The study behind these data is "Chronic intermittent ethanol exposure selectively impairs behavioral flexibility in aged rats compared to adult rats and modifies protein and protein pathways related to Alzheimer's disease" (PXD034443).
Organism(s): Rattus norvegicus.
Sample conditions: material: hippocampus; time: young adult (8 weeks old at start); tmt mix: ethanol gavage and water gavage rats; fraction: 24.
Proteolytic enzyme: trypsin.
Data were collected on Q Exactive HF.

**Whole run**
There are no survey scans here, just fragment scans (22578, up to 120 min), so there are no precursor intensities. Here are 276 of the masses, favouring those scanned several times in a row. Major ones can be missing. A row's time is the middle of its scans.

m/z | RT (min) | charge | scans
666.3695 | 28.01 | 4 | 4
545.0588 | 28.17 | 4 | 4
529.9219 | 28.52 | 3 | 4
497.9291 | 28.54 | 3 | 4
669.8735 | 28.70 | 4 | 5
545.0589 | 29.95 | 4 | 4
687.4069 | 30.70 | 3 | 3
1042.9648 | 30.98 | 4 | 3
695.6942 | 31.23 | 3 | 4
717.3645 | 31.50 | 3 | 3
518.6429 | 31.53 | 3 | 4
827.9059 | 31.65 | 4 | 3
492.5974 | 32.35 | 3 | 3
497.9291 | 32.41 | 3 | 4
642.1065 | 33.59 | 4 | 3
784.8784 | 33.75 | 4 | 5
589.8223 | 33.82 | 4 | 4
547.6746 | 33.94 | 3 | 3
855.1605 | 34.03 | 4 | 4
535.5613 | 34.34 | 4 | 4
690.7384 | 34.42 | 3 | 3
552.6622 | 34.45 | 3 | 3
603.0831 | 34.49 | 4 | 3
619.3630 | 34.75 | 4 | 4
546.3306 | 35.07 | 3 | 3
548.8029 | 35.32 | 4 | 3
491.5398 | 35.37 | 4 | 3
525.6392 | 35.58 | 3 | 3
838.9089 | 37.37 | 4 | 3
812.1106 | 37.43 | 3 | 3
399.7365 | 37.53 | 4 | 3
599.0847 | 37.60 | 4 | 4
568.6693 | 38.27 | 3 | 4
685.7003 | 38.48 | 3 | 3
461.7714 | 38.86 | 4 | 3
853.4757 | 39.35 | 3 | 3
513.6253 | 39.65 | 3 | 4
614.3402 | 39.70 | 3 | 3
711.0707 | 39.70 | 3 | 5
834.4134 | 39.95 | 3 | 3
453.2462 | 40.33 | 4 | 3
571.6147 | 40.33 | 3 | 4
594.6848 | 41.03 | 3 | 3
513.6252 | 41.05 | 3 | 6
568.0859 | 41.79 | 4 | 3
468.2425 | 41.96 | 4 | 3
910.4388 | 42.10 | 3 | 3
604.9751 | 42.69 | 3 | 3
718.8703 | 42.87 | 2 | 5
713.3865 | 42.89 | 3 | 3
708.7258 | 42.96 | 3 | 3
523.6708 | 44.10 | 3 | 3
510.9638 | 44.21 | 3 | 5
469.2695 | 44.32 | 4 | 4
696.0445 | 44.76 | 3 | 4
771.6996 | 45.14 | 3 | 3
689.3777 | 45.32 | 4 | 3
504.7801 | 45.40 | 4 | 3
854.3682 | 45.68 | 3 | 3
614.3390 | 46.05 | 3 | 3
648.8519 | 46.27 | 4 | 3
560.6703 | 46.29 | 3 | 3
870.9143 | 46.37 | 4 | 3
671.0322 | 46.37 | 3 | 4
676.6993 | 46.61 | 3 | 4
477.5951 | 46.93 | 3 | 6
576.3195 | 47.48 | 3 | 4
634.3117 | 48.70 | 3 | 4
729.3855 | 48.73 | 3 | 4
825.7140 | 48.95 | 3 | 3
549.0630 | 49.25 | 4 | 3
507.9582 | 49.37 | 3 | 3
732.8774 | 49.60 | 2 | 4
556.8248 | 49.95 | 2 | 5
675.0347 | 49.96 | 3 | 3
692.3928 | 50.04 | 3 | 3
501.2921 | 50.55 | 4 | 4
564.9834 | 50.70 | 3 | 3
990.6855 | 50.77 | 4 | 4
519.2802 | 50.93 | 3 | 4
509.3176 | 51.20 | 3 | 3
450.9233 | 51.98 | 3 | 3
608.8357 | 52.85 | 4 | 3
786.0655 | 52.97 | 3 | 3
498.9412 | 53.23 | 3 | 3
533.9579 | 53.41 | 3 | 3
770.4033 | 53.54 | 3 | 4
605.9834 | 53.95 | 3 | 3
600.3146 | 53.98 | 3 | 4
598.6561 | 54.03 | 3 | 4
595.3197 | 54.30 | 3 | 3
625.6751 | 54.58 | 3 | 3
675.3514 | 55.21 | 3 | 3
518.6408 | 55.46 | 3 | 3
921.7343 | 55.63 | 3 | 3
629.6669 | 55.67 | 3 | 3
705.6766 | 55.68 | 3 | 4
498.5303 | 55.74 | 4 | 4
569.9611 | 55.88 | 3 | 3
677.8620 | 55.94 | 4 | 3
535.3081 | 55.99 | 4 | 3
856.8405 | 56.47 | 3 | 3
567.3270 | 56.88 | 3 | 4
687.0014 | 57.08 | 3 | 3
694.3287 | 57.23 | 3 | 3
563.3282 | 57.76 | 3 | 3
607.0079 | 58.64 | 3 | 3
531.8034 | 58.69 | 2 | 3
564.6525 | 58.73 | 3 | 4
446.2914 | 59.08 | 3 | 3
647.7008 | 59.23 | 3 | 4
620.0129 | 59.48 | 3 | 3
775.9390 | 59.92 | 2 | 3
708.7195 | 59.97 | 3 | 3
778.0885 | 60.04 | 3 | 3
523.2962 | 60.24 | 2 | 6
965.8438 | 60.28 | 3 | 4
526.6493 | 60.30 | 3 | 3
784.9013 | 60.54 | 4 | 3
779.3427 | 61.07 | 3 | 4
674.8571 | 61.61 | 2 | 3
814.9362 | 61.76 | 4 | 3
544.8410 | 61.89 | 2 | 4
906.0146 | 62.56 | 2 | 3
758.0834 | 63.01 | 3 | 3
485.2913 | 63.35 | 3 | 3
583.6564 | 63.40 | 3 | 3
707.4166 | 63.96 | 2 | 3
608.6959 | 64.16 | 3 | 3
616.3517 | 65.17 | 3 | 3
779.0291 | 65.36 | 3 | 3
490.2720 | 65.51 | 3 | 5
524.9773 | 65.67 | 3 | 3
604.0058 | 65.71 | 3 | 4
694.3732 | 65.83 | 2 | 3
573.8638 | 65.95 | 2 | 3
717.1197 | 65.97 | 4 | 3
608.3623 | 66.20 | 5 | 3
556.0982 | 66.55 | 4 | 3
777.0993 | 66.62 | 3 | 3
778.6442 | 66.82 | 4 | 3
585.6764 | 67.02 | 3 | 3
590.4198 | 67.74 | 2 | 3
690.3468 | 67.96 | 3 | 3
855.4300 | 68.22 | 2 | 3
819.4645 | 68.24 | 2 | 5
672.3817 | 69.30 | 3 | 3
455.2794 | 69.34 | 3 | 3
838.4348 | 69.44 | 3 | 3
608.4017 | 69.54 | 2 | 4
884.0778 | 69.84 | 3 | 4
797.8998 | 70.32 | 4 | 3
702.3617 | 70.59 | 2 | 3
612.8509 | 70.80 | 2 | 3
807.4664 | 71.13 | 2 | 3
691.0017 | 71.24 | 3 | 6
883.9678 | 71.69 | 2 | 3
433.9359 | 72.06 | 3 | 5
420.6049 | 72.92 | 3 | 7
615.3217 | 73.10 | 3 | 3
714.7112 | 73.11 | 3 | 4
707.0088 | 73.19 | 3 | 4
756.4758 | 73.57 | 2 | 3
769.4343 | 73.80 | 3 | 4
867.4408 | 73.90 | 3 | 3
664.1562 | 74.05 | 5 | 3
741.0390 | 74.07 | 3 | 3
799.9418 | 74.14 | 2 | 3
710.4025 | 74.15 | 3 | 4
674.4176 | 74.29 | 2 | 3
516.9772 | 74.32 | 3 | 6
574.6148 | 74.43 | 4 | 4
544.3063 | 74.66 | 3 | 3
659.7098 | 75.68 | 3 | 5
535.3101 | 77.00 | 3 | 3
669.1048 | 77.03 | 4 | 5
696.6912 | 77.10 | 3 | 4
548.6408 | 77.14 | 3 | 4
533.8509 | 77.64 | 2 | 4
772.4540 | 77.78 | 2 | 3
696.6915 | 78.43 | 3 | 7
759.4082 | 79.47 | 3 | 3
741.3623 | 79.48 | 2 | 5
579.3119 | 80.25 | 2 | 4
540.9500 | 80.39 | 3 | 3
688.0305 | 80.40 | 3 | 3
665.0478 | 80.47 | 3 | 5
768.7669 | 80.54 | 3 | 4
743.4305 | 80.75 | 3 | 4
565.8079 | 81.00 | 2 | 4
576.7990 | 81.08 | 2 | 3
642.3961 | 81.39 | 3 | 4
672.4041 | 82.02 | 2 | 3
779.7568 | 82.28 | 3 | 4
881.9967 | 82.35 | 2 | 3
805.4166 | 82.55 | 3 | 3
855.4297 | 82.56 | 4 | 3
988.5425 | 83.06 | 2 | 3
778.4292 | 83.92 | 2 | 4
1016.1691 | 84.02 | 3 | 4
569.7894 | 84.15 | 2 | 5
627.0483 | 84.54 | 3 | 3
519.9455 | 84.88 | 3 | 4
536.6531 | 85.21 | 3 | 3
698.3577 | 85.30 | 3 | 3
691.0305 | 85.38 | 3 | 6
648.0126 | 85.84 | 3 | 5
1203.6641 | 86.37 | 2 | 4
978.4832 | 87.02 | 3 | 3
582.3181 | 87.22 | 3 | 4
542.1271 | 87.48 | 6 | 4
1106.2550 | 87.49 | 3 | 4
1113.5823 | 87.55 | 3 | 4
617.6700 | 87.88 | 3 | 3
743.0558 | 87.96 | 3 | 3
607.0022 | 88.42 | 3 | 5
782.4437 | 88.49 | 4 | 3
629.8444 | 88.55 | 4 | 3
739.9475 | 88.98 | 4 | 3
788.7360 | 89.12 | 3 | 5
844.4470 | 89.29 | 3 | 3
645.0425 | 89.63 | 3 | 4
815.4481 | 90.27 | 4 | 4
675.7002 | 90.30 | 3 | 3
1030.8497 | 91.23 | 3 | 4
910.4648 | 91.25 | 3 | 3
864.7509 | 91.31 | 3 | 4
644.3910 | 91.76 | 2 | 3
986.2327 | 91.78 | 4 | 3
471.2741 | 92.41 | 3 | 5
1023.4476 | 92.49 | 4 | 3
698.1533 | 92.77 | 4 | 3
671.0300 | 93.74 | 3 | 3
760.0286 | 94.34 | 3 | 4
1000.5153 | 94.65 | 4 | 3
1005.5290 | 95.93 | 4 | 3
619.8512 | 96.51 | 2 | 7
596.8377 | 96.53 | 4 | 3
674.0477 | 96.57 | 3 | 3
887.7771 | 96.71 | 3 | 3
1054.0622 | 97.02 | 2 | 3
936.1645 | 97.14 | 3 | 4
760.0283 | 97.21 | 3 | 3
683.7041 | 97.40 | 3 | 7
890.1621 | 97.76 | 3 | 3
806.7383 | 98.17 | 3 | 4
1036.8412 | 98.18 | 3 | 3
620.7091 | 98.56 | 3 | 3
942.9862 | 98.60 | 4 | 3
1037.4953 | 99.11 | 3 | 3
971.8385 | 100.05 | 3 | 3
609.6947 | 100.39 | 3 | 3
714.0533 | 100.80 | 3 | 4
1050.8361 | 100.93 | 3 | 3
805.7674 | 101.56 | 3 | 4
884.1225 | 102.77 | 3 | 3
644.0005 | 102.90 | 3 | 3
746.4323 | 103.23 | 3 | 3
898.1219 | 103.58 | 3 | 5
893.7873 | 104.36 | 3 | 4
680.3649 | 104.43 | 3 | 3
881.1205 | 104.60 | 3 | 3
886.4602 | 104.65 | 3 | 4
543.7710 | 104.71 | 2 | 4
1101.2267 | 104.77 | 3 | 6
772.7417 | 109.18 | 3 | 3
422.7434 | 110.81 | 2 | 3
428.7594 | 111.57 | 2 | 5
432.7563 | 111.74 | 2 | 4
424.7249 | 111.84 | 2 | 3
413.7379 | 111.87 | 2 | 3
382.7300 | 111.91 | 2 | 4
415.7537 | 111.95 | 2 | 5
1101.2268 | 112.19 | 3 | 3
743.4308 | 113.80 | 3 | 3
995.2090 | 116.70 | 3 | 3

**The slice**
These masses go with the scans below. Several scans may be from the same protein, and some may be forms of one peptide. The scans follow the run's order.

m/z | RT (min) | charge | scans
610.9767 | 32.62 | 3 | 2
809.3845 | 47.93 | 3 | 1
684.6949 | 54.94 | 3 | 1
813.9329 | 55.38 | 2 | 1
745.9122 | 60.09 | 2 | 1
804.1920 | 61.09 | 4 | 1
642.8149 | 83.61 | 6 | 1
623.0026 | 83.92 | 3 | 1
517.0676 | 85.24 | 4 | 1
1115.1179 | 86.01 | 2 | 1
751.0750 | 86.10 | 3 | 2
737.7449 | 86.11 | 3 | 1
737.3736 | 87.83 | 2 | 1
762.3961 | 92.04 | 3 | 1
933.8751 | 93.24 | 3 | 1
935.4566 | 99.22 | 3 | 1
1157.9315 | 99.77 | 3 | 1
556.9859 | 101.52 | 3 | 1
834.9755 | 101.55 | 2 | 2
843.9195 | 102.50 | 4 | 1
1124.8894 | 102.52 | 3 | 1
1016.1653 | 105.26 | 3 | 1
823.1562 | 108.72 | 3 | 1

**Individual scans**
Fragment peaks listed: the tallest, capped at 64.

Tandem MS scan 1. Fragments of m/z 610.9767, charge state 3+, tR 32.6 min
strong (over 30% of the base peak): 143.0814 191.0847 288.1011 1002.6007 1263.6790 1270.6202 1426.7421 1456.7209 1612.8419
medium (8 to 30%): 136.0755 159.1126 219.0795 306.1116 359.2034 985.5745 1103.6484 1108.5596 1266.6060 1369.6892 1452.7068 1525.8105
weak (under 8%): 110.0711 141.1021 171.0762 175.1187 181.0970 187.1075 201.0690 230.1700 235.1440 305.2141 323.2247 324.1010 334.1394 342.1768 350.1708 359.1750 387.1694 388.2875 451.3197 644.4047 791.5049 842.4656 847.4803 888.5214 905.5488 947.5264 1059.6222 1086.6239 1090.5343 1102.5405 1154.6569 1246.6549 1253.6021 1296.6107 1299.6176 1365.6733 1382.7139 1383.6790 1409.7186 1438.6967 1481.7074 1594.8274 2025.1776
Assignments:
| m/z | ion |
|---|---|
| 136.0755 | imm(Y) |
| 159.1126 | int. SV-28 |
| 175.1187 | y1 |
| 187.1075 | int. SV |
| 191.0847 | a2 |
| 201.0690 | b2-18 |
| 219.0795 | b2 |
| 288.1011 | b3-18 |
| 305.2141 | intact tag |
| 306.1116 | b3 |
| 324.1010 | int. YC[Carbamidomethyl] |
| 342.1768 | y3-17 |
| 350.1708 | int. SVY |
| 359.2034 | y3 |
| 387.1694 | b4-18 |
| 644.4047 | int. PNK[TMTpro] |
| 791.5049 | y4 |
| 888.5214 | y5-17 |
| 905.5488 | y5 |
| 985.5745 | y6-17 |
| 1002.6007 | y6 |
| 1086.6239 | y7-17 |
| 1103.6484 | y7 |
| 1246.6549 | y8-17 |
| 1263.6790 | y8 |
| 1409.7186 | y9-17 |
| 1426.7421 | y9 |
| 1525.8105 | y10 |
| 1594.8274 | y11-18 |
| 1612.8419 | y11 |
Proposed peptide: SMSVYC[Carbamidomethyl]TPNK[TMTpro]PSR
Confidence in the match: 0.99
Close rivals: nothing close
From: Sarcoplasmic/endoplasmic reticulum calcium ATPase 2 (Atp2a2, P11507)

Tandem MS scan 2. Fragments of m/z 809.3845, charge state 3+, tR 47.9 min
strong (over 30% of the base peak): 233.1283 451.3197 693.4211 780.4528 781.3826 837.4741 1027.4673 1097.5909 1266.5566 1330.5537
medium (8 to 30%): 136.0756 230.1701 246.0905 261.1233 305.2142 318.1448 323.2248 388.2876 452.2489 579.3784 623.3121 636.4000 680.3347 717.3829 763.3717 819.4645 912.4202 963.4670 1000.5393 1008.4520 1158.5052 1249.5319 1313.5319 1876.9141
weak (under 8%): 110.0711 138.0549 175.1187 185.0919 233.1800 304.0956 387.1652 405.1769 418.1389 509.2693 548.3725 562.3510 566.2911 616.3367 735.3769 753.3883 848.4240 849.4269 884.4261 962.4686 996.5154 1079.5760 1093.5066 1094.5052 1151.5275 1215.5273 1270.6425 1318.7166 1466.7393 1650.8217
Assignments:
| m/z | ion |
|---|---|
| 136.0756 | imm(Y) |
| 233.1283 | int. PY-28 |
| 246.0905 | int. MN |
| 261.1233 | int. PY |
| 304.0956 | int. MGD |
| 305.2142 | intact tag |
| 318.1448 | int. PYG |
| 405.1769 | int. PYGS |
| 418.1389 | int. NMGD |
| 451.3197 | y1 |
| 452.2489 | b1 |
| 509.2693 | b2 |
| 562.3510 | y2-17 |
| 566.2911 | b3 |
| 579.3784 | y2 |
| 616.3367 | b5-64 |
| 623.3121 | b4 |
| 636.4000 | y3 |
| 680.3347 | b5 |
| 693.4211 | y4 |
| 717.3829 | b6-64 |
| 753.3883 | a6 |
| 763.3717 | b6-18 |
| 780.4528 | y5 |
| 781.3826 | b6 |
| 819.4645 | y6-18 |
| 837.4741 | y6 |
| 848.4240 | b7-64 |
| 884.4261 | a7 |
| 912.4202 | b7 |
| 962.4686 | b8-64 |
| 1000.5393 | y7 |
| 1008.4520 | b8-18 |
| 1079.5760 | y8-18 |
| 1093.5066 | b9-64 |
| 1097.5909 | y8 |
Proposed peptide: [TMTpro]-M[Oxidation]GGGGTMNMGDPYGSGGQK[TMTpro]
Confidence in the match: 0.99
Close rivals: nothing close
From: Splicing factor proline and glutamine rich (Sfpq, A0ABZ3NND6)

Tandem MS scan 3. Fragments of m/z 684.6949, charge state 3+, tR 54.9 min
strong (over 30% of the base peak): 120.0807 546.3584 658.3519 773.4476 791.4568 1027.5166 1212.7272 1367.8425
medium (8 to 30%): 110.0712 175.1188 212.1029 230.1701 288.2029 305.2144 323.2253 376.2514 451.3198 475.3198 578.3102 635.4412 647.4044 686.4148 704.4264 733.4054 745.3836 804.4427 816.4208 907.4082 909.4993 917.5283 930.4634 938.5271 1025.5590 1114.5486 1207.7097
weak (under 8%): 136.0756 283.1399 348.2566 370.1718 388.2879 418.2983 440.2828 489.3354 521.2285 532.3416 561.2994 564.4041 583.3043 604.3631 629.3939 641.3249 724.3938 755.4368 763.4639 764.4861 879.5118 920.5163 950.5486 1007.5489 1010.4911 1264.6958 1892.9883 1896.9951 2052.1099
Assignments:
| m/z | ion |
|---|---|
| 120.0807 | imm(F) |
| 175.1188 | y1 |
| 212.1029 | int. PN |
| 283.1399 | int. PNA |
| 288.2029 | y2 |
| 305.2144 | intact tag |
| 348.2566 | a1 |
| 370.1718 | int. SPNA |
| 376.2514 | b1 |
| 475.3198 | b2 |
| 546.3584 | b3 |
| 561.2994 | y5 |
| 629.3939 | b4-18 |
| 641.3249 | y6-17 |
| 647.4044 | b4 |
| 658.3519 | y6 |
| 686.4148 | b5-18 |
| 704.4264 | b5 |
| 745.3836 | y7 |
| 763.4639 | a6 |
| 773.4476 | b6-18 |
| 791.4568 | b6 |
| 816.4208 | y8 |
| 920.5163 | b7-18 |
| 930.4634 | y9 |
| 938.5271 | b7 |
| 1007.5489 | b8-18 |
| 1010.4911 | y10-17 |
| 1025.5590 | b8 |
| 1027.5166 | y10 |
| 1114.5486 | y11 |
Proposed peptide: [TMTpro]-AVATGSFSPNASPGSEIR
Confidence in the match: 0.99
Close rivals: nothing close
From: Serine/threonine-protein kinase N1 (Pkn1, Q63433)

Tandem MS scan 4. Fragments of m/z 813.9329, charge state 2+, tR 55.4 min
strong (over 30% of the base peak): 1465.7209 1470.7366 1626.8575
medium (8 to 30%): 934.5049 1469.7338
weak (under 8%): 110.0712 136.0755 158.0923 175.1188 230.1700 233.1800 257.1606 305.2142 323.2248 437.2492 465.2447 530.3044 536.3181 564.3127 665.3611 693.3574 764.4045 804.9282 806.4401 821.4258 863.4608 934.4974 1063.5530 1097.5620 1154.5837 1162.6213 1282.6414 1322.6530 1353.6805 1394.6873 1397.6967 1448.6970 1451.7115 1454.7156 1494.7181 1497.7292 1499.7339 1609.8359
Assignments:
| m/z | ion |
|---|---|
| 136.0755 | imm(Y) |
| 158.0923 | y1-17 |
| 175.1188 | y1 |
| 257.1606 | y2-17 |
| 305.2142 | intact tag |
| 437.2492 | a1 |
| 465.2447 | b1 |
| 530.3044 | y5 |
| 536.3181 | a2 |
| 564.3127 | b2 |
| 665.3611 | a3 |
| 693.3574 | b3 |
| 764.4045 | y7 |
| 804.9282 | p-18(2+) |
| 806.4401 | b4 |
| 821.4258 | y8 |
| 863.4608 | b5 |
| 934.4974 | b6 |
| 934.5049 | y9 |
| 1063.5530 | y10 |
| 1097.5620 | b7 |
| 1154.5837 | b8 |
| 1162.6213 | y11 |
| 1282.6414 | b9 |
| 1353.6805 | b10 |
| 1626.8575 | p |
Proposed peptide: [TMTpro]-C[Carbamidomethyl]VELGAYGQAVR
Confidence in the match: 0.99
Close rivals: nothing close
From: Vacuolar protein sorting-associated protein 51 homolog (Vps51, A6HZC7)

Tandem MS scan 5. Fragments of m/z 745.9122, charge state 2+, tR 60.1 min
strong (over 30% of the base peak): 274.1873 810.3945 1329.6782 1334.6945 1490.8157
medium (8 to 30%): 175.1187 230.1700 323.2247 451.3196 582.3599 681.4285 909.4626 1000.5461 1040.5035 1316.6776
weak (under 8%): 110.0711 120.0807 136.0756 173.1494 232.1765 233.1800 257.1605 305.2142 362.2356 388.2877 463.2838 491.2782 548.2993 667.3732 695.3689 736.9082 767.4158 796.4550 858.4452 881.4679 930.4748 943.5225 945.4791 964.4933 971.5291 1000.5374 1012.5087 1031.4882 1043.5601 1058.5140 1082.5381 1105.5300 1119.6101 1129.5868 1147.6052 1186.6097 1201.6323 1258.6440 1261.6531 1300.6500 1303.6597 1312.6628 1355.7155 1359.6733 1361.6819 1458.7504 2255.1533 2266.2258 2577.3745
Assignments:
| m/z | ion |
|---|---|
| 120.0807 | imm(F) |
| 305.2142 | intact tag |
| 362.2356 | b1 |
| 451.3196 | y1 |
| 463.2838 | a2 |
| 491.2782 | b2 |
| 548.2993 | b3 |
| 582.3599 | y2 |
| 667.3732 | a4 |
| 681.4285 | y3 |
| 695.3689 | b4 |
| 736.9082 | p-18(2+) |
| 796.4550 | y4 |
| 810.3945 | b5 |
| 881.4679 | a6 |
| 909.4626 | b6 |
| 943.5225 | y5 |
| 1000.5461 | y6 |
| 1012.5087 | a7 |
| 1040.5035 | b7 |
| 1129.5868 | y7 |
| 1490.8157 | p |
Proposed peptide: [TMTpro]-GEGFDVMK[TMTpro]
Confidence in the match: 0.99
Close rivals: nothing close
From: Developmentally-regulated GTP-binding protein 2 (Drg2, A6HF46)

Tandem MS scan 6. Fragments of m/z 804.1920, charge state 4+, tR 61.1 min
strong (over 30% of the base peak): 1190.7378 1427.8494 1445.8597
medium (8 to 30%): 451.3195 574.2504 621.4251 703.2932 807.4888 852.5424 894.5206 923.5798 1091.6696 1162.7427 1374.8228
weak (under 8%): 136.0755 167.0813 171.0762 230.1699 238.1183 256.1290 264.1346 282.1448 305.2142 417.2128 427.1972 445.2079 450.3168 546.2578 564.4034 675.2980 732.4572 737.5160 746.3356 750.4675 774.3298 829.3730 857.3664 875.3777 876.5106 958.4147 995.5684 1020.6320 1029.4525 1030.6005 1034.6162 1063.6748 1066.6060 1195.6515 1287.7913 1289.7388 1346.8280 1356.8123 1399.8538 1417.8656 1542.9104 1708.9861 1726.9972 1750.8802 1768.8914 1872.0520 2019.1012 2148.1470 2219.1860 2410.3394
Assignments:
| m/z | ion |
|---|---|
| 136.0755 | imm(Y) |
| 238.1183 | int. PSA-18 |
| 256.1290 | int. PSA |
| 264.1346 | int. PPS-18 |
| 282.1448 | int. PPS |
| 305.2142 | intact tag |
| 445.2079 | int. PPSY |
| 451.3195 | y1 |
| 564.4034 | y2 |
| 574.2504 | int. PPSYE |
| 621.4251 | y3 |
| 703.2932 | int. PPSYEE |
| 732.4572 | y4-18 |
| 737.5160 | b1 |
| 750.4675 | y4 |
| 807.4888 | y5 |
| 852.5424 | b2 |
| 876.5106 | y6-18 |
| 894.5206 | y6 |
| 923.5798 | b3 |
| 995.5684 | y7 |
| 1020.6320 | b4 |
| 1063.6748 | a5 |
| 1066.6060 | y8 |
| 1091.6696 | b5 |
| 1162.7427 | a6 |
| 1190.7378 | b6 |
| 1195.6515 | y9 |
| 1287.7913 | b7 |
| 1346.8280 | a8 |
| 1356.8123 | b8-18 |
| 1374.8228 | b8 |
| 1417.8656 | a9 |
| 1427.8494 | b9-18 |
| 1445.8597 | b9 |
| 1542.9104 | b10 |
| 1708.9861 | b12-18 |
| 1726.9972 | b12 |
| 1750.8802 | y14-18 |
| 1768.8914 | y14 |
| 1872.0520 | b13-18 |
| 2019.1012 | b14 |
| 2148.1470 | b15 |
| 2219.1860 | b16 |
Proposed peptide: [TMTpro]-K[TMTpro]DAPAVPSAPPSYEEATSGEGLK[TMTpro]
Confidence in the match: 0.99
Close rivals: nothing close
From: Protein lifeguard 2 (Faim2, O88407)

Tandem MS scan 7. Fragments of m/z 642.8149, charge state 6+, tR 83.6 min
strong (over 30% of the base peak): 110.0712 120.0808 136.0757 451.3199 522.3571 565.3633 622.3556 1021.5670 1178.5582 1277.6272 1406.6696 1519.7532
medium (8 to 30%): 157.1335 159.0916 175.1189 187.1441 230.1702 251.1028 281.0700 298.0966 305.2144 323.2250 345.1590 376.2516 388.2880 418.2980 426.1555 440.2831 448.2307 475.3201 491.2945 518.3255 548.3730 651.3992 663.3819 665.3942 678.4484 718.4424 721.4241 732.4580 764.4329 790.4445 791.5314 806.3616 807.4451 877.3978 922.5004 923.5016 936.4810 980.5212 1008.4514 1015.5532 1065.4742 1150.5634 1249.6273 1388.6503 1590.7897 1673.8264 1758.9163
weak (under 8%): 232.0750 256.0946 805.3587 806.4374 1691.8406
Assignments:
| m/z | ion |
|---|---|
| 110.0712 | imm(H) |
| 136.0757 | imm(Y) |
| 232.0750 | int. C[Carbamidomethyl]A |
| 305.2144 | intact tag |
| 345.1590 | int. IC[Carbamidomethyl]A |
| 451.3199 | y1 |
| 522.3571 | y2 |
| 651.3992 | y3 |
| 1008.4514 | b5 |
| 1065.4742 | b6 |
| 1150.5634 | a7 |
| 1178.5582 | b7 |
| 1249.6273 | a8 |
| 1277.6272 | b8 |
| 1388.6503 | b9-18 |
| 1406.6696 | b9 |
| 1519.7532 | b10 |
| 1590.7897 | b11 |
| 1673.8264 | b12-18 |
| 1691.8406 | b12 |
Proposed peptide: [TMTpro]-C[Carbamidomethyl]HQYDGLVELATIC[Carbamidomethyl]ALC[Carbamidomethyl]NDSALDYNEAK[TMTpro]
Confidence in the match: 0.90
Close rivals: nothing close
From: Sarcoplasmic/endoplasmic reticulum calcium ATPase 2 (Atp2a2, P11507)

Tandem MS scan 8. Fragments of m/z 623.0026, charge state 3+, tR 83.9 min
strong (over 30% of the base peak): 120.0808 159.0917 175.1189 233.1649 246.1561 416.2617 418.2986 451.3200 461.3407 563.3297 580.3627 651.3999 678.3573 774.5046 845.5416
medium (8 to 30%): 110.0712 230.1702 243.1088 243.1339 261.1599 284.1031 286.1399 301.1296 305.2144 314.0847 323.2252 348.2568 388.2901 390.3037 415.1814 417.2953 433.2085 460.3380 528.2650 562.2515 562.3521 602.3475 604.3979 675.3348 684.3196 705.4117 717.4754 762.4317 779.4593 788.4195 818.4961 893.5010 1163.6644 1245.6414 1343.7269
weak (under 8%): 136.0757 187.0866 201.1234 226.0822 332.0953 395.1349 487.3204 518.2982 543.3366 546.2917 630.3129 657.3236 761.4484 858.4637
Assignments:
| m/z | ion |
|---|---|
| 120.0808 | imm(F) |
| 159.0917 | imm(W) |
| 233.1649 | a2 |
| 243.1088 | int. NQ |
| 243.1339 | int. IE |
| 261.1599 | b2 |
| 286.1399 | int. LGD |
| 301.1296 | int. WN |
| 305.2144 | intact tag |
| 415.1814 | int. GDIE |
| 433.2085 | b4 |
| 451.3200 | y1 |
| 518.2982 | a5 |
| 546.2917 | b5 |
| 562.3521 | y2-18 |
| 580.3627 | y2 |
| 651.3999 | y3 |
| 657.3236 | b6-18 |
| 675.3348 | b6 |
| 761.4484 | y4-18 |
| 762.4317 | y4-17 |
| 779.4593 | y4 |
| 788.4195 | b7 |
| 893.5010 | y5 |
Proposed peptide: FLGDIEIWNQAEK[TMTpro]
Confidence in the match: 0.99
Close rivals: nothing close
From: threonine--tRNA ligase (Tars1, A0A0G2K9V6)

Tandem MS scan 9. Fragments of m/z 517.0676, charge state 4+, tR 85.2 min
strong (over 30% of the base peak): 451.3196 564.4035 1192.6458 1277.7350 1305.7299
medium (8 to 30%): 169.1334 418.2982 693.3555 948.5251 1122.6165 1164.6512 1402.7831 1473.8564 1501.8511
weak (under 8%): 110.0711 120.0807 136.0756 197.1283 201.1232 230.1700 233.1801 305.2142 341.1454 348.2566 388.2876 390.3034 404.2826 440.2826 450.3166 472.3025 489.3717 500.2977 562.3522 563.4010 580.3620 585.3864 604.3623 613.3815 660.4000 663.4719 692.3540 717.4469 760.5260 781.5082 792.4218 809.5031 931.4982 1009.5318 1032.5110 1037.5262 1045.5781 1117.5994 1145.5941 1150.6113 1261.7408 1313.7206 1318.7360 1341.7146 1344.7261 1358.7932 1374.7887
Assignments:
| m/z | ion |
|---|---|
| 120.0807 | imm(F) |
| 169.1334 | int. PV-28 |
| 197.1283 | int. PV |
| 305.2142 | intact tag |
| 390.3034 | a1 |
| 418.2982 | b1 |
| 451.3196 | y1 |
| 500.2977 | int. VRPF |
| 564.4035 | y2 |
| 663.4719 | y3 |
| 693.3555 | b3 |
| 760.5260 | y4 |
| 792.4218 | b4 |
| 931.4982 | b5-17 |
| 948.5251 | b5 |
| 1045.5781 | b6 |
| 1164.6512 | a7 |
| 1192.6458 | b7 |
| 1277.7350 | a8 |
| 1305.7299 | b8 |
| 1374.7887 | a9 |
| 1402.7831 | b9 |
| 1473.8564 | a10 |
| 1501.8511 | b10 |
Proposed peptide: [TMTpro]-LC[Carbamidomethyl]DVRPFLPVLK[TMTpro]
Confidence in the match: 0.99
Close rivals: nothing close
From: Phosphatidylinositol 4,5-bisphosphate 3-kinase catalytic subunit beta isoform (Pik3cb, Q9Z1L0)

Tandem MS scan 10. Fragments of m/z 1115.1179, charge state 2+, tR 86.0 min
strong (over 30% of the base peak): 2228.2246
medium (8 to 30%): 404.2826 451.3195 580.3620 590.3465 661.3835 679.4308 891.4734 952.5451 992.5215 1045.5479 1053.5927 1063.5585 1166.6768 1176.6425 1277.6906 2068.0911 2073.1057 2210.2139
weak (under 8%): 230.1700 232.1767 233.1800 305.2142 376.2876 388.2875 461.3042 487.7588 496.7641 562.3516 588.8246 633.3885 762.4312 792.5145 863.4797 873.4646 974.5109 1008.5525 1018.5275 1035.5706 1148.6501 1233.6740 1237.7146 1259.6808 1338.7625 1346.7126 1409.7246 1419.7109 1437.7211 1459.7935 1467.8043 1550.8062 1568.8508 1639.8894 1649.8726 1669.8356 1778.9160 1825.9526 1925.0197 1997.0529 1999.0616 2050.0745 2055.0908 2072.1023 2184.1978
Assignments:
| m/z | ion |
|---|---|
| 305.2142 | intact tag |
| 376.2876 | a1 |
| 404.2826 | b1 |
| 451.3195 | y1 |
| 461.3042 | b2 |
| 562.3516 | a3 |
| 580.3620 | y2 |
| 590.3465 | b3 |
| 633.3885 | a4 |
| 661.3835 | b4 |
| 679.4308 | y3 |
| 762.4312 | b5 |
| 792.5145 | y4 |
| 863.4797 | a6 |
| 873.4646 | b6-18 |
| 891.4734 | b6 |
| 952.5451 | y5 |
| 974.5109 | b7-18 |
| 992.5215 | b7 |
| 1035.5706 | a8 |
| 1045.5479 | b8-18 |
| 1053.5927 | y6 |
| 1063.5585 | b8 |
| 1148.6501 | a9 |
| 1166.6768 | y7 |
| 1176.6425 | b9 |
| 1237.7146 | y8 |
| 1259.6808 | b10-18 |
| 1277.6906 | b10 |
| 1338.7625 | y9 |
| 1409.7246 | a11 |
| 1419.7109 | b11-18 |
| 1437.7211 | b11 |
| 1467.8043 | y10 |
| 1550.8062 | b12 |
| 1568.8508 | y11 |
| 1639.8894 | y12 |
| 1649.8726 | b13 |
| 1778.9160 | b14 |
| 1825.9526 | y14 |
Proposed peptide: [TMTpro]-VGEATETALTC[Carbamidomethyl]LVEK[TMTpro]
Confidence in the match: 0.99
Close rivals: nothing close
From: Sarcoplasmic/endoplasmic reticulum calcium ATPase 2 (Atp2a2, P11507) (or a close relative)

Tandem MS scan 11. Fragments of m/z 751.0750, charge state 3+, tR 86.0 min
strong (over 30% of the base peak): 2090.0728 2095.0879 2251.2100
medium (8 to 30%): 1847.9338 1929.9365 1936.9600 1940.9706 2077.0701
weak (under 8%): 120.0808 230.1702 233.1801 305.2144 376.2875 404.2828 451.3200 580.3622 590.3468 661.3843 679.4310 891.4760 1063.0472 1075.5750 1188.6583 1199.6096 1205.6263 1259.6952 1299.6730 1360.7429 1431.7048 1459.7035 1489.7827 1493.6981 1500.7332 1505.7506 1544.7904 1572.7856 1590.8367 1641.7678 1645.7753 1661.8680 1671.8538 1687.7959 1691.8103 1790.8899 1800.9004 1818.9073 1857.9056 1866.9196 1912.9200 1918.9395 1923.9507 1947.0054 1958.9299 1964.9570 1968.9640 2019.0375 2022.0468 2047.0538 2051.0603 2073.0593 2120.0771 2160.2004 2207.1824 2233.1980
Assignments: -
Proposed peptide: no peptide assigned

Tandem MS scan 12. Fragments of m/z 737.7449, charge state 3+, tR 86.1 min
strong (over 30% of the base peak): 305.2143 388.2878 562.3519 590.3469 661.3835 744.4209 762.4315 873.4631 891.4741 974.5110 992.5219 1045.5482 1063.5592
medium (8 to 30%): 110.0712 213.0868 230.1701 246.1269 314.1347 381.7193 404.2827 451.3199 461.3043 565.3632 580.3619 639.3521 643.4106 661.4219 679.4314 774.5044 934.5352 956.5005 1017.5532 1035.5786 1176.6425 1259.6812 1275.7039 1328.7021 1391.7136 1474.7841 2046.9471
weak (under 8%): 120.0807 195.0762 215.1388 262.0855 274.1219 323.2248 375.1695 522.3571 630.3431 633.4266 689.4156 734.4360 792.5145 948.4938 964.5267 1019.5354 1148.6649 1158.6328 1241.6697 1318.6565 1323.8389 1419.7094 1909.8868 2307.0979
Compared with scan 10, the neutral mass is about 18.01 Da lighter. Shared peaks include that scan's b6, b7, b8, b9, y1, y2, y3 and y4. Shifted by that mass: that scan's b10 to 1259.6812, b11 to 1419.7094, y6 to 1035.5786, y7 to 1148.6649.
Assignments:
| m/z | ion |
|---|---|
| 246.1269 | int. C[Carbamidomethyl]L-28 |
| 274.1219 | int. C[Carbamidomethyl]L |
| 305.2143 | intact tag |
| 404.2827 | b1 |
| 451.3199 | y1 |
| 461.3043 | b2 |
| 562.3519 | a3 |
| 580.3619 | y2 |
| 590.3469 | b3 |
| 661.3835 | b4 |
| 661.4219 | y3-18 |
| 679.4314 | y3 |
| 734.4360 | a5 |
| 744.4209 | b5-18 |
| 762.4315 | b5 |
| 774.5044 | y4-18 |
| 792.5145 | y4 |
| 873.4631 | b6-18 |
| 891.4741 | b6 |
| 934.5352 | y5-18 |
| 964.5267 | a7 |
| 974.5110 | b7-18 |
| 992.5219 | b7 |
| 1035.5786 | y6 |
| 1045.5482 | b8-18 |
| 1063.5592 | b8 |
| 1148.6649 | y7 |
| 1158.6328 | b9-18 |
| 1176.6425 | b9 |
| 1241.6697 | b10-18 |
| 1259.6812 | b10 |
| 1391.7136 | a11 |
| 1419.7094 | b11 |
Proposed peptide: [TMTpro]-VGEATETALT[Dehydrated]C[Carbamidomethyl]LVEK[TMTpro]
Confidence in the match: 0.50
Close rivals: [TMTpro]-VGEATETALTC[Carbamidomethyl]LVE[Dehydrated]K[TMTpro] (confidence 0.25)
From: Sarcoplasmic/endoplasmic reticulum calcium ATPase 2 (Atp2a2, P11507) (or a close relative), if the peptide is right

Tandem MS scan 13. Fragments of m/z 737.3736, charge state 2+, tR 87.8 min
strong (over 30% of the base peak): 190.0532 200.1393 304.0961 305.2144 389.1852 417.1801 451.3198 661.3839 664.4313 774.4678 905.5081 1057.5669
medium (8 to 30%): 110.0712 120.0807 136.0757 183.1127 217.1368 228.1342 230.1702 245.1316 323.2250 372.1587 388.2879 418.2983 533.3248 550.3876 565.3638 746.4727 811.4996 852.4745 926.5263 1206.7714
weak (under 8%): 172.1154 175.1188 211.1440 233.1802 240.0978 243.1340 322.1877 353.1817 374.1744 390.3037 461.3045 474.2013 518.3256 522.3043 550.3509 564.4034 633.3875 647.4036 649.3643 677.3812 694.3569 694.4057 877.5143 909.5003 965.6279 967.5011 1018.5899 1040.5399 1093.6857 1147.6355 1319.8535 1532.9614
Assignments:
| m/z | ion |
|---|---|
| 120.0807 | imm(F) |
| 190.0532 | b1 |
| 200.1393 | int. NI-28 |
| 217.1368 | int. IM-28 |
| 228.1342 | int. NI |
| 240.0978 | b2-64 |
| 245.1316 | int. IM |
| 304.0961 | b2 |
| 305.2144 | intact tag |
| 353.1817 | b3-64 |
| 389.1852 | a3 |
| 417.1801 | b3 |
| 451.3198 | y1 |
| 474.2013 | int. NIMD |
| 550.3876 | y2 |
| 647.4036 | y3-17 |
| 664.4313 | y3 |
| 811.4996 | y4 |
| 909.5003 | y5-17 |
| 926.5263 | y5 |
| 1040.5399 | y6-17 |
| 1057.5669 | y6 |
Proposed peptide: [Acetyl]-M[Oxidation]NIMDFNVK[TMTpro]
Confidence in the match: 0.99
Close rivals: nothing close
From: Endophilin-B1 (Sh3glb1, Q6AYE2)

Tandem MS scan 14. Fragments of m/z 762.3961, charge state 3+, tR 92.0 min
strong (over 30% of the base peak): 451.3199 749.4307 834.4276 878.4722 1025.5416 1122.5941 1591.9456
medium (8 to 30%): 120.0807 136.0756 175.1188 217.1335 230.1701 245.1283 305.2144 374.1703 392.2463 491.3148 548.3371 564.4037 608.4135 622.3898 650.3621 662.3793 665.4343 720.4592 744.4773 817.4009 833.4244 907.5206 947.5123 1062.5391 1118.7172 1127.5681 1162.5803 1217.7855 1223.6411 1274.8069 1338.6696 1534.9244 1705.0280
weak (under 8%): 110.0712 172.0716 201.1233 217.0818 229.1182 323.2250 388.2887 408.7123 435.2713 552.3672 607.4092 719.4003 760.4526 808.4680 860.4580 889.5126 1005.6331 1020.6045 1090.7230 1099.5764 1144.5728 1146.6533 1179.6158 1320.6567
Assignments:
| m/z | ion |
|---|---|
| 120.0807 | imm(F) |
| 172.0716 | int. GN |
| 175.1188 | y1 |
| 201.1233 | int. DI-28 |
| 217.0818 | int. DT |
| 217.1335 | int. PF-28 |
| 229.1182 | int. DI |
| 245.1283 | int. PF |
| 305.2144 | intact tag |
| 374.1703 | int. PFE |
| 392.2463 | b1 |
| 435.2713 | y3 |
| 491.3148 | b2 |
| 548.3371 | b3 |
| 650.3621 | y5 |
| 662.3793 | b4 |
| 719.4003 | b5 |
| 749.4307 | y6 |
| 817.4009 | b6-17 |
| 834.4276 | b6 |
| 860.4580 | y7-18 |
| 878.4722 | y7 |
| 947.5123 | b7 |
| 1025.5416 | y8 |
| 1062.5391 | b8 |
| 1122.5941 | y9 |
| 1223.6411 | y10 |
| 1320.6567 | y11-18 |
| 1338.6696 | y11 |
Proposed peptide: [TMTpro]-SVGNGDIDTPFEVSQFLR
Confidence in the match: 0.99
Close rivals: nothing close
From: Translin-associated protein X (Tsnax, Q9JHB5)

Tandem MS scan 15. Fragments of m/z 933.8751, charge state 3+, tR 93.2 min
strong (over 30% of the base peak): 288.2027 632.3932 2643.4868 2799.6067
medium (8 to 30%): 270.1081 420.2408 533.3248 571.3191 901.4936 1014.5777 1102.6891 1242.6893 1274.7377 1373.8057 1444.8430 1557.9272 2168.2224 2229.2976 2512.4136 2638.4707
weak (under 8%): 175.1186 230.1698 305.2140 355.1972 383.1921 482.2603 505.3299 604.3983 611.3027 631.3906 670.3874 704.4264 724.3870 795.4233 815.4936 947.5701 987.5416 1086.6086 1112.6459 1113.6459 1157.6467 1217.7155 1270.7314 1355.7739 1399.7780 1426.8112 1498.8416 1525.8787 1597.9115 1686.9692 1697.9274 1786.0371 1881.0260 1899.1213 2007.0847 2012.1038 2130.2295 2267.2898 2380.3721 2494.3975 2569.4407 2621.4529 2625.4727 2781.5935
Assignments:
| m/z | ion |
|---|---|
| 175.1186 | y1 |
| 270.1081 | int. PGD |
| 288.2027 | y2 |
| 305.2140 | intact tag |
| 383.1921 | int. PGDI |
| 420.2408 | b1 |
| 482.2603 | int. PGDIV |
| 505.3299 | a2 |
| 533.3248 | b2 |
| 571.3191 | y5 |
| 604.3983 | a3 |
| 611.3027 | int. PGDIVE |
| 632.3932 | b3 |
| 670.3874 | y6 |
| 704.4264 | int. VGDK[TMTpro] |
| 901.4936 | b6 |
| 1014.5777 | b7 |
| 1102.6891 | y7 |
| 1113.6459 | b8 |
| 1217.7155 | y8 |
| 1242.6893 | b9 |
| 1274.7377 | y9 |
| 1355.7739 | b10 |
| 1373.8057 | y10 |
| 1426.8112 | b11 |
| 1444.8430 | y11 |
| 1525.8787 | b12 |
| 1557.9272 | y12 |
| 1686.9692 | y13 |
| 1697.9274 | b14 |
| 1786.0371 | y14 |
| 1899.1213 | y15 |
| 2130.2295 | b15 |
| 2168.2224 | y18 |
| 2229.2976 | b16 |
| 2267.2898 | y19 |
| 2380.3721 | y20 |
| 2494.3975 | b19-18 |
| 2512.4136 | b19 |
| 2799.6067 | p |
Proposed peptide: [TMTpro]-DIVPGDIVEIAVGDK[TMTpro]VPADIR
Confidence in the match: 0.99
Close rivals: nothing close
From: Sarcoplasmic/endoplasmic reticulum calcium ATPase 2 (Atp2a2, P11507)

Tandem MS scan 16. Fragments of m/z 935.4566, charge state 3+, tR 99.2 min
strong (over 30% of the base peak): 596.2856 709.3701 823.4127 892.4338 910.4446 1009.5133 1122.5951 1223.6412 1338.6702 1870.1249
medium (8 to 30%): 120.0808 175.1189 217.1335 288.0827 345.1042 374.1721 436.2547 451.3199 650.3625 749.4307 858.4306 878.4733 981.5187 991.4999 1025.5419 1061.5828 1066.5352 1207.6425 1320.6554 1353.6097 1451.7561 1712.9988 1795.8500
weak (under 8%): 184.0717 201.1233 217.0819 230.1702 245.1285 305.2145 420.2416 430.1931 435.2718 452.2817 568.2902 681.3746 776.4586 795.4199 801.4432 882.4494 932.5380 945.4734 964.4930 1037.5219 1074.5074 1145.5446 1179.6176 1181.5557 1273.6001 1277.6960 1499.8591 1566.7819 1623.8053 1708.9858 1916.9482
Relative to scan 14, this peptide measures about 519.18 Da heavier. The peaks in common include scan 14's y3, y5, y6, y7, y8, y9, y10 and y11. Shifted by that mass: scan 14's b4 to 1181.5557 (b8 here), b6 to 1353.6097 (b10 here).
Assignments:
| m/z | ion |
|---|---|
| 120.0808 | imm(F) |
| 175.1189 | y1 |
| 217.0819 | int. DT |
| 217.1335 | int. PF-28 |
| 245.1285 | int. PF |
| 288.0827 | int. N[Deamidated]GD |
| 305.2145 | intact tag |
| 345.1042 | int. GN[Deamidated]GD |
| 374.1721 | int. PFE |
| 435.2718 | y3 |
| 436.2547 | b1 |
| 568.2902 | a2 |
| 596.2856 | b2 |
| 650.3625 | y5 |
| 681.3746 | a3 |
| 709.3701 | b3 |
| 749.4307 | y6 |
| 795.4199 | a4 |
| 823.4127 | b4 |
| 878.4733 | y7 |
| 882.4494 | a5 |
| 892.4338 | b5-18 |
| 910.4446 | b5 |
| 981.5187 | a6 |
| 991.4999 | b6-18 |
| 1009.5133 | b6 |
| 1025.5419 | y8 |
| 1066.5352 | b7 |
| 1122.5951 | y9 |
| 1181.5557 | b8 |
| 1223.6412 | y10 |
| 1320.6554 | y11-18 |
| 1338.6702 | y11 |
| 1353.6097 | b10 |
| 1451.7561 | y12 |
| 1566.7819 | y13 |
| 1623.8053 | y14 |
| 1795.8500 | y16 |
Proposed peptide: [TMTpro]-MC[Carbamidomethyl]INSVGN[Deamidated]GDIDTPFEVSQFLR
Confidence in the match: 0.99
Close rivals: nothing close
From: Translin-associated protein X (Tsnax, Q9JHB5)

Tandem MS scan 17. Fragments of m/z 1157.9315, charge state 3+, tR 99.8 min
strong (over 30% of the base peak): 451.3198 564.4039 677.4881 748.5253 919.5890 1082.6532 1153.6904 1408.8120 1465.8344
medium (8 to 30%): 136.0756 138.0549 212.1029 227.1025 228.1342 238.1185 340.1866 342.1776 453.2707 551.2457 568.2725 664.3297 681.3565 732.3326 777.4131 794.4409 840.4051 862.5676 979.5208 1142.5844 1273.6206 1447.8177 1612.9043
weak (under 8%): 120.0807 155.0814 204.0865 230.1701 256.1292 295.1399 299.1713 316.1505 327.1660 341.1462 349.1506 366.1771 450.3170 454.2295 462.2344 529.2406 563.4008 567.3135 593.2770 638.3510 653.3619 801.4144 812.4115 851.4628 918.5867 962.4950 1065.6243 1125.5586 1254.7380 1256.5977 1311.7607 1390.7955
Assignments:
| m/z | ion |
|---|---|
| 120.0807 | imm(F) |
| 136.0756 | imm(Y) |
| 155.0814 | int. GP |
| 212.1029 | int. NP |
| 227.1025 | int. PE |
| 228.1342 | b2 |
| 238.1185 | int. PGT-18 |
| 256.1292 | int. PGT |
| 299.1713 | int. LGQ |
| 327.1660 | int. PGTA |
| 340.1866 | int. PEL |
| 341.1462 | int. NPE |
| 342.1776 | b3 |
| 349.1506 | int. GQY |
| 451.3198 | y1 |
| 453.2707 | int. PELL |
| 454.2295 | int. NPEL |
| 462.2344 | int. LGQY |
| 551.2457 | b5-17 |
| 564.4039 | y2 |
| 568.2725 | b5 |
| 638.3510 | int. PELLGQ |
| 653.3619 | a6 |
| 664.3297 | b6-17 |
| 677.4881 | y3 |
| 681.3565 | b6 |
| 748.5253 | y4 |
| 777.4131 | b7-17 |
| 794.4409 | b7 |
| 851.4628 | b8 |
| 862.5676 | y5 |
| 919.5890 | y6 |
| 962.4950 | b9-17 |
| 979.5208 | b9 |
| 1065.6243 | y7-17 |
| 1082.6532 | y7 |
| 1125.5586 | b10-17 |
| 1142.5844 | b10 |
| 1153.6904 | y8 |
| 1254.7380 | y9 |
| 1256.5977 | b11-17 |
| 1273.6206 | b11 |
| 1311.7607 | y10 |
| 1390.7955 | y11-18 |
| 1408.8120 | y11 |
| 1447.8177 | y12-18 |
| 1465.8344 | y12 |
| 1612.9043 | y13 |
Proposed peptide: INNPELLGQYMIDAGTEFGPGTAYGNALIK[TMTpro]
Confidence in the match: 0.99
Close rivals: nothing close
From: Endophilin-B1 (Sh3glb1, Q6AYE2)

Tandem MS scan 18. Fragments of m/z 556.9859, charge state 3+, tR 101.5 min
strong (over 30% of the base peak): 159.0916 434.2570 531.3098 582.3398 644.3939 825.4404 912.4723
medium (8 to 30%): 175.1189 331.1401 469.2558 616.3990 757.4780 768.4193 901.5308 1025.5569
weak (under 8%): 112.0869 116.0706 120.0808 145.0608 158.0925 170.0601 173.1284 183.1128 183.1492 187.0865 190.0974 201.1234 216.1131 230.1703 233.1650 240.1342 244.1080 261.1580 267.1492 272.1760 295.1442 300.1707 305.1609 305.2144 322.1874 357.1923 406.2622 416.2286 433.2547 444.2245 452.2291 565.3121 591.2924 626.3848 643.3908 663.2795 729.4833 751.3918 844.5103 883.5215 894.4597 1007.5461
Assignments:
| m/z | ion |
|---|---|
| 112.0869 | imm(R-17) |
| 120.0808 | imm(F) |
| 145.0608 | int. SG |
| 158.0925 | y1-17 |
| 159.0916 | imm(W) |
| 173.1284 | int. IS-28 |
| 175.1189 | y1 |
| 183.1128 | int. IS-18 |
| 201.1234 | int. IS |
| 216.1131 | int. GW-28 |
| 233.1650 | int. LF-28 |
| 244.1080 | int. GW |
| 261.1580 | int. LF |
| 267.1492 | int. FF-28 |
| 272.1760 | int. WL-28 |
| 295.1442 | int. FF |
| 300.1707 | int. WL |
| 305.1609 | y2-17 |
| 305.2144 | intact tag |
| 322.1874 | y2 |
| 331.1401 | int. SGW |
| 357.1923 | int. GWL |
| 406.2622 | a1 |
| 434.2570 | b1 |
| 444.2245 | int. ISGW |
| 452.2291 | y3-17 |
| 469.2558 | y3 |
| 531.3098 | b2 |
| 565.3121 | y4-17 |
| 582.3398 | y4 |
| 616.3990 | a3 |
| 626.3848 | b3-18 |
| 644.3939 | b3 |
| 729.4833 | a4 |
| 751.3918 | y5-17 |
| 757.4780 | b4 |
| 768.4193 | y5 |
| 825.4404 | y6 |
| 844.5103 | b5 |
| 883.5215 | b6-18 |
| 894.4597 | y7-18 |
| 901.5308 | b6 |
| 912.4723 | y7 |
| 1007.5461 | y8-18 |
| 1025.5569 | y8 |
Proposed peptide: [TMTpro]-EPLISGWLFFR
Confidence in the match: 0.99
Close rivals: nothing close
From: Sarcoplasmic/endoplasmic reticulum calcium ATPase 2 (Atp2a2, P11507) (or a close relative)

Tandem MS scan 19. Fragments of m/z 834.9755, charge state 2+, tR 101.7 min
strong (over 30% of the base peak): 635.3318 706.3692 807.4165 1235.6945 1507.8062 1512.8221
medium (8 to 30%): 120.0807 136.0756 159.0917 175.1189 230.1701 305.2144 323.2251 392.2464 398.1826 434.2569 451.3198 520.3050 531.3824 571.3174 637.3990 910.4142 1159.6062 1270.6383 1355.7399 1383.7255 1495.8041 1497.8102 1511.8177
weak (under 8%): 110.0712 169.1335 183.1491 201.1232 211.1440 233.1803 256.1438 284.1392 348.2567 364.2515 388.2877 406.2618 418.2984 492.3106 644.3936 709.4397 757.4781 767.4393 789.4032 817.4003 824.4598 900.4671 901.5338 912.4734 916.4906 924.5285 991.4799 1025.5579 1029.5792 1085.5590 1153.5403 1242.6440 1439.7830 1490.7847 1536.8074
The same neutral mass as scan 18, at another charge and at about the same time. The peaks in common include scan 18's b1, b3, b4, b6, y1, y7 and y8.
Assignments:
| m/z | ion |
|---|---|
| 120.0807 | imm(F) |
| 159.0917 | imm(W) |
| 175.1189 | y1 |
| 305.2144 | intact tag |
| 406.2618 | a1 |
| 434.2569 | b1 |
| 644.3936 | b3 |
| 757.4781 | b4 |
| 901.5338 | b6 |
| 912.4734 | y7 |
| 1025.5579 | y8 |
| 1235.6945 | y10 |
Proposed peptide: [TMTpro]-EPLISGWLFFR
Confidence in the match: 0.90
Close rivals: nothing close
From: Sarcoplasmic/endoplasmic reticulum calcium ATPase 2 (Atp2a2, P11507) (or a close relative)

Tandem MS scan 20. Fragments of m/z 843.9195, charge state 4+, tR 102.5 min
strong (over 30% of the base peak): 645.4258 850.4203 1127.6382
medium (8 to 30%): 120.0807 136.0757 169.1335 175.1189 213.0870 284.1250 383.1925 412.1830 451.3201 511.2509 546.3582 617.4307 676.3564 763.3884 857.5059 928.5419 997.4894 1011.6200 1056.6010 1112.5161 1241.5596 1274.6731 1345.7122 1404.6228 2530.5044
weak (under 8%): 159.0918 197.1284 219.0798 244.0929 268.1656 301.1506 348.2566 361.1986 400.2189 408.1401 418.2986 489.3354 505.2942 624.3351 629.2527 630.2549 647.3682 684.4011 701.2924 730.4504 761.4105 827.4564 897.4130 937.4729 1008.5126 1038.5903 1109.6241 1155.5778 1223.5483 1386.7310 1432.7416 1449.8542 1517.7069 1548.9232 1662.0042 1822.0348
Assignments:
| m/z | ion |
|---|---|
| 120.0807 | imm(F) |
| 136.0757 | imm(Y) |
| 159.0918 | imm(W) |
| 169.1335 | int. VP-28 |
| 175.1189 | y1 |
| 197.1284 | int. VP |
| 213.0870 | int. PD |
| 219.0798 | int. AM[Oxidation] |
| 244.0929 | int. DQ |
| 268.1656 | int. APV |
| 284.1250 | int. PDA |
| 361.1986 | y2 |
| 383.1925 | int. VPDA |
| 408.1401 | int. YED |
| 412.1830 | int. PDAQ |
| 418.2986 | b1 |
| 489.3354 | b2 |
| 511.2509 | int. PVADQ |
| 546.3582 | b3 |
| 617.4307 | a4 |
| 624.3351 | int. PVADQL |
| 630.2549 | int. PDAQAM[Oxidation] |
| 645.4258 | b4 |
| 676.3564 | y5 |
| 763.3884 | y6 |
| 850.4203 | y7 |
| 857.5059 | b6 |
| 928.5419 | b7 |
| 997.4894 | y8 |
| 1038.5903 | b8-18 |
| 1056.6010 | b8 |
| 1109.6241 | b9-18 |
| 1112.5161 | y9 |
| 1127.6382 | b9 |
| 1223.5483 | y10-18 |
| 1241.5596 | y10 |
| 1274.6731 | b10 |
| 1345.7122 | b11 |
| 1404.6228 | y11 |
| 1517.7069 | y12 |
Proposed peptide: [TMTpro]-LAGVPDAQAM[Oxidation]APVADQLYEDFSSPFAWR
Confidence in the match: 0.99
Close rivals: nothing close
From: Haloacid dehalogenase-like hydrolase domain-containing protein 3 (Hdhd3, A6J7V3)

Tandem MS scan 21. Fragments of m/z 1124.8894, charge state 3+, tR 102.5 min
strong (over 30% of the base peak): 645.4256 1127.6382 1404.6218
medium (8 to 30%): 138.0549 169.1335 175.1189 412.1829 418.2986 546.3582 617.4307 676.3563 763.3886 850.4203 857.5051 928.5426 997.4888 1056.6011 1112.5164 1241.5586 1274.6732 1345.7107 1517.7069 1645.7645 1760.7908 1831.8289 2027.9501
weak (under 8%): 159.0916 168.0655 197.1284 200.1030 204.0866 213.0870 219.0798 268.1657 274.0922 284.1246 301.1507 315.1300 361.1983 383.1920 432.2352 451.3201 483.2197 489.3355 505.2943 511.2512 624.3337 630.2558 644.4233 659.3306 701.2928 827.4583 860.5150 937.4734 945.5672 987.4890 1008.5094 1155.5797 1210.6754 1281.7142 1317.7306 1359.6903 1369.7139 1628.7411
Same neutral mass as scan 20, at another charge and at about the same time. The peaks in common include that scan's y5, y6, y7, y8, y9, y10, y11 and y12.
Assignments:
| m/z | ion |
|---|---|
| 159.0916 | imm(W) |
| 169.1335 | int. VP-28 |
| 175.1189 | y1 |
| 197.1284 | int. VP |
| 200.1030 | int. AQ |
| 213.0870 | int. PD |
| 219.0798 | int. AM[Oxidation] |
| 268.1657 | int. APV |
| 284.1246 | int. PDA |
| 315.1300 | int. DAQ |
| 361.1983 | y2 |
| 383.1920 | int. VPDA |
| 412.1829 | int. PDAQ |
| 418.2986 | b1 |
| 432.2352 | y3 |
| 483.2197 | int. PDAQA |
| 489.3355 | b2 |
| 511.2512 | int. PVADQ |
| 546.3582 | b3 |
| 617.4307 | a4 |
| 624.3337 | int. PVADQL |
| 630.2558 | int. PDAQAM[Oxidation] |
| 645.4256 | b4 |
| 659.3306 | y5-17 |
| 676.3563 | y5 |
| 763.3886 | y6 |
| 850.4203 | y7 |
| 857.5051 | b6 |
| 928.5426 | b7 |
| 997.4888 | y8 |
| 1056.6011 | b8 |
| 1112.5164 | y9 |
| 1127.6382 | b9 |
| 1210.6754 | b10-64 |
| 1241.5586 | y10 |
| 1274.6732 | b10 |
| 1281.7142 | b11-64 |
| 1345.7107 | b11 |
| 1404.6218 | y11 |
| 1517.7069 | y12 |
| 1628.7411 | y13-17 |
| 1645.7645 | y13 |
| 1760.7908 | y14 |
| 1831.8289 | y15 |
| 2027.9501 | y17 |
Proposed peptide: [TMTpro]-LAGVPDAQAM[Oxidation]APVADQLYEDFSSPFAWR
Confidence in the match: 0.99
Close rivals: nothing close
From: Haloacid dehalogenase-like hydrolase domain-containing protein 3 (Hdhd3, A6J7V3)

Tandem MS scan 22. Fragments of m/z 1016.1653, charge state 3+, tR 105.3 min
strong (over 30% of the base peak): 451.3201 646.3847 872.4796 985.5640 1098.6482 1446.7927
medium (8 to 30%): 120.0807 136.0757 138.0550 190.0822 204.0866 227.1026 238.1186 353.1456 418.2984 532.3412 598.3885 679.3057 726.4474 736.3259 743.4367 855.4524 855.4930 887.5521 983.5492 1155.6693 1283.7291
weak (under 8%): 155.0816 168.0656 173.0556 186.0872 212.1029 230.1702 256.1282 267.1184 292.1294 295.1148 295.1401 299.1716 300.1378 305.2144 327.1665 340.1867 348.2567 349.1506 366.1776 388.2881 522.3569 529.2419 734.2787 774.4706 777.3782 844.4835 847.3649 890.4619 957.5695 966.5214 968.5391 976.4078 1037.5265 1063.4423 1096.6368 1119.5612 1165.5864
Assignments:
| m/z | ion |
|---|---|
| 120.0807 | imm(F) |
| 136.0757 | imm(Y) |
| 155.0816 | int. GP |
| 173.0556 | y2-17 |
| 186.0872 | int. GQ |
| 190.0822 | y2 |
| 212.1029 | int. NP |
| 227.1026 | int. PE |
| 238.1186 | int. PGT-18 |
| 256.1282 | int. PGT |
| 292.1294 | int. QY |
| 299.1716 | int. LGQ |
| 305.2144 | intact tag |
| 327.1665 | int. PGTA |
| 340.1867 | int. PEL |
| 349.1506 | int. GQY |
| 353.1456 | y3 |
| 418.2984 | b1 |
| 532.3412 | b2 |
| 646.3847 | b3 |
| 679.3057 | y7 |
| 736.3259 | y8 |
| 743.4367 | b4 |
| 844.4835 | a5 |
| 855.4524 | b5-17 |
| 872.4796 | b5 |
| 957.5695 | a6 |
| 968.5391 | b6-17 |
| 985.5640 | b6 |
| 1098.6482 | b7 |
| 1155.6693 | b8 |
| 1283.7291 | b9 |
| 1446.7927 | b10 |
Proposed peptide: [TMTpro]-INNPELLGQYMIDAGTEFGPGTAYGN
Confidence in the match: 0.99
Close rivals: nothing close
From: Endophilin-B1 (Sh3glb1, Q6AYE2)

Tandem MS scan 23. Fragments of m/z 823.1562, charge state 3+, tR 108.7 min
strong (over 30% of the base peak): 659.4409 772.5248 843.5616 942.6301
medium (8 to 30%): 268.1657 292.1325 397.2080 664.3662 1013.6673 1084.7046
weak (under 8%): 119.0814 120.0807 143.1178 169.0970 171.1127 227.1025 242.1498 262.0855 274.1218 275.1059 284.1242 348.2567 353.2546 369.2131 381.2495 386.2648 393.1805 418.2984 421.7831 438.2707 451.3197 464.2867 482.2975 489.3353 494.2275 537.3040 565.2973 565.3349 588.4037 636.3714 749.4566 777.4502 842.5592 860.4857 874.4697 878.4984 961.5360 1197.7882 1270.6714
Assignments:
| m/z | ion |
|---|---|
| 143.1178 | int. AV-28 |
| 169.0970 | int. PA |
| 171.1127 | int. AV |
| 227.1025 | int. PE |
| 242.1498 | int. AVA |
| 262.0855 | int. TC[Carbamidomethyl] |
| 268.1657 | int. GLP |
| 274.1218 | y2-18 |
| 284.1242 | int. PEG |
| 292.1325 | y2 |
| 381.2495 | int. LPAV |
| 393.1805 | y3 |
| 397.2080 | int. IPEG |
| 418.2984 | b1 |
| 482.2975 | int. PAVIT |
| 489.3353 | b2 |
| 494.2275 | y4 |
| 565.2973 | int. PEGLPA |
| 588.4037 | b3 |
| 659.4409 | b4 |
| 772.5248 | b5 |
| 843.5616 | b6 |
| 874.4697 | y8 |
| 942.6301 | b7 |
| 1013.6673 | b8 |
| 1084.7046 | b9 |
| 1197.7882 | b10 |
| 1270.6714 | y12 |
Proposed peptide: [TMTpro]-IAVALAVAAIPEGLPAVITTC[Carbamidomethyl]L
Confidence in the match: 0.99
Close rivals: nothing close
From: Sarcoplasmic/endoplasmic reticulum calcium ATPase 2 (Atp2a2, P11507) (or a close relative)

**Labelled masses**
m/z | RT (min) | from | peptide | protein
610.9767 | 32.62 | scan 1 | SMSVYC[Carbamidomethyl]TPNK[TMTpro]PSR | Atp2a2
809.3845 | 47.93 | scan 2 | [TMTpro]-M[Oxidation]GGGGTMNMGDPYGSGGQK[TMTpro] | Sfpq
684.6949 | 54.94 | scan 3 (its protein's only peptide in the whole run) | [TMTpro]-AVATGSFSPNASPGSEIR | Pkn1 (rests on one peptide)
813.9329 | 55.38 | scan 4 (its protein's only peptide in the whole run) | [TMTpro]-C[Carbamidomethyl]VELGAYGQAVR | Vps51 (rests on one peptide)
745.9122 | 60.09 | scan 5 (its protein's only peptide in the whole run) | [TMTpro]-GEGFDVMK[TMTpro] | Drg2 (rests on one peptide)
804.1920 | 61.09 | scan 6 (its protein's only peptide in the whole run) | [TMTpro]-K[TMTpro]DAPAVPSAPPSYEEATSGEGLK[TMTpro] | Faim2 (rests on one peptide)
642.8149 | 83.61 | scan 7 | [TMTpro]-C[Carbamidomethyl]HQYDGLVELATIC[Carbamidomethyl]ALC[Carbamidomethyl]NDSALDYNEAK[TMTpro] | Atp2a2
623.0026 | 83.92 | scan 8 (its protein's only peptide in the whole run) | FLGDIEIWNQAEK[TMTpro] | Tars1 (rests on one peptide)
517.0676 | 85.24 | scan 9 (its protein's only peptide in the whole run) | [TMTpro]-LC[Carbamidomethyl]DVRPFLPVLK[TMTpro] | Pik3cb (rests on one peptide)
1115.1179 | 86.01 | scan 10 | [TMTpro]-VGEATETALTC[Carbamidomethyl]LVEK[TMTpro] | Atp2a2 (or a close relative)
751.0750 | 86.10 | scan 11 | unknown | -
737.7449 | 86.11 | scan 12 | [TMTpro]-VGEATETALT[Dehydrated]C[Carbamidomethyl]LVEK[TMTpro] (uncertain) | Atp2a2 (or a close relative), if the peptide is right
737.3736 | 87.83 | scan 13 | [Acetyl]-M[Oxidation]NIMDFNVK[TMTpro] | Sh3glb1
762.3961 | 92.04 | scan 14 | [TMTpro]-SVGNGDIDTPFEVSQFLR | Tsnax
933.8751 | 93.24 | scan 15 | [TMTpro]-DIVPGDIVEIAVGDK[TMTpro]VPADIR | Atp2a2
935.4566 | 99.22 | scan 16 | [TMTpro]-MC[Carbamidomethyl]INSVGN[Deamidated]GDIDTPFEVSQFLR | Tsnax
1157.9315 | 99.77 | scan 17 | INNPELLGQYMIDAGTEFGPGTAYGNALIK[TMTpro] | Sh3glb1
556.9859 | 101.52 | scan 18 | [TMTpro]-EPLISGWLFFR | Atp2a2 (or a close relative)
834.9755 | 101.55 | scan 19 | [TMTpro]-EPLISGWLFFR | Atp2a2 (or a close relative)
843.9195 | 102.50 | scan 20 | [TMTpro]-LAGVPDAQAM[Oxidation]APVADQLYEDFSSPFAWR | Hdhd3
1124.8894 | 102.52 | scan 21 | [TMTpro]-LAGVPDAQAM[Oxidation]APVADQLYEDFSSPFAWR | Hdhd3
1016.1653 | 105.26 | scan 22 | [TMTpro]-INNPELLGQYMIDAGTEFGPGTAYGN | Sh3glb1
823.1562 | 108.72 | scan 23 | [TMTpro]-IAVALAVAAIPEGLPAVITTC[Carbamidomethyl]L | Atp2a2 (or a close relative)

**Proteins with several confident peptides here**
- Scans 1, 7, 10, 15, 18, 19 and 23: 6 peptides of Sarcoplasmic/endoplasmic reticulum calcium ATPase 2 (Atp2a2, P11507). These scans cover residues 144-164, 298-319, 404-431, 437-451, 493-505 and 825-835 of its 1043 residues. 3 of the peptides could also come from a close relative. Scan 12 may belong here too.
- Scans 13, 17 and 22: 3 peptides of Endophilin-B1 (Sh3glb1, Q6AYE2). These scans cover residues 1-9 and 91-120 of its 365 residues.
- Scans 14 and 16: 2 peptides of Translin-associated protein X (Tsnax, Q9JHB5). These scans cover residues 201-222 of its 290 residues.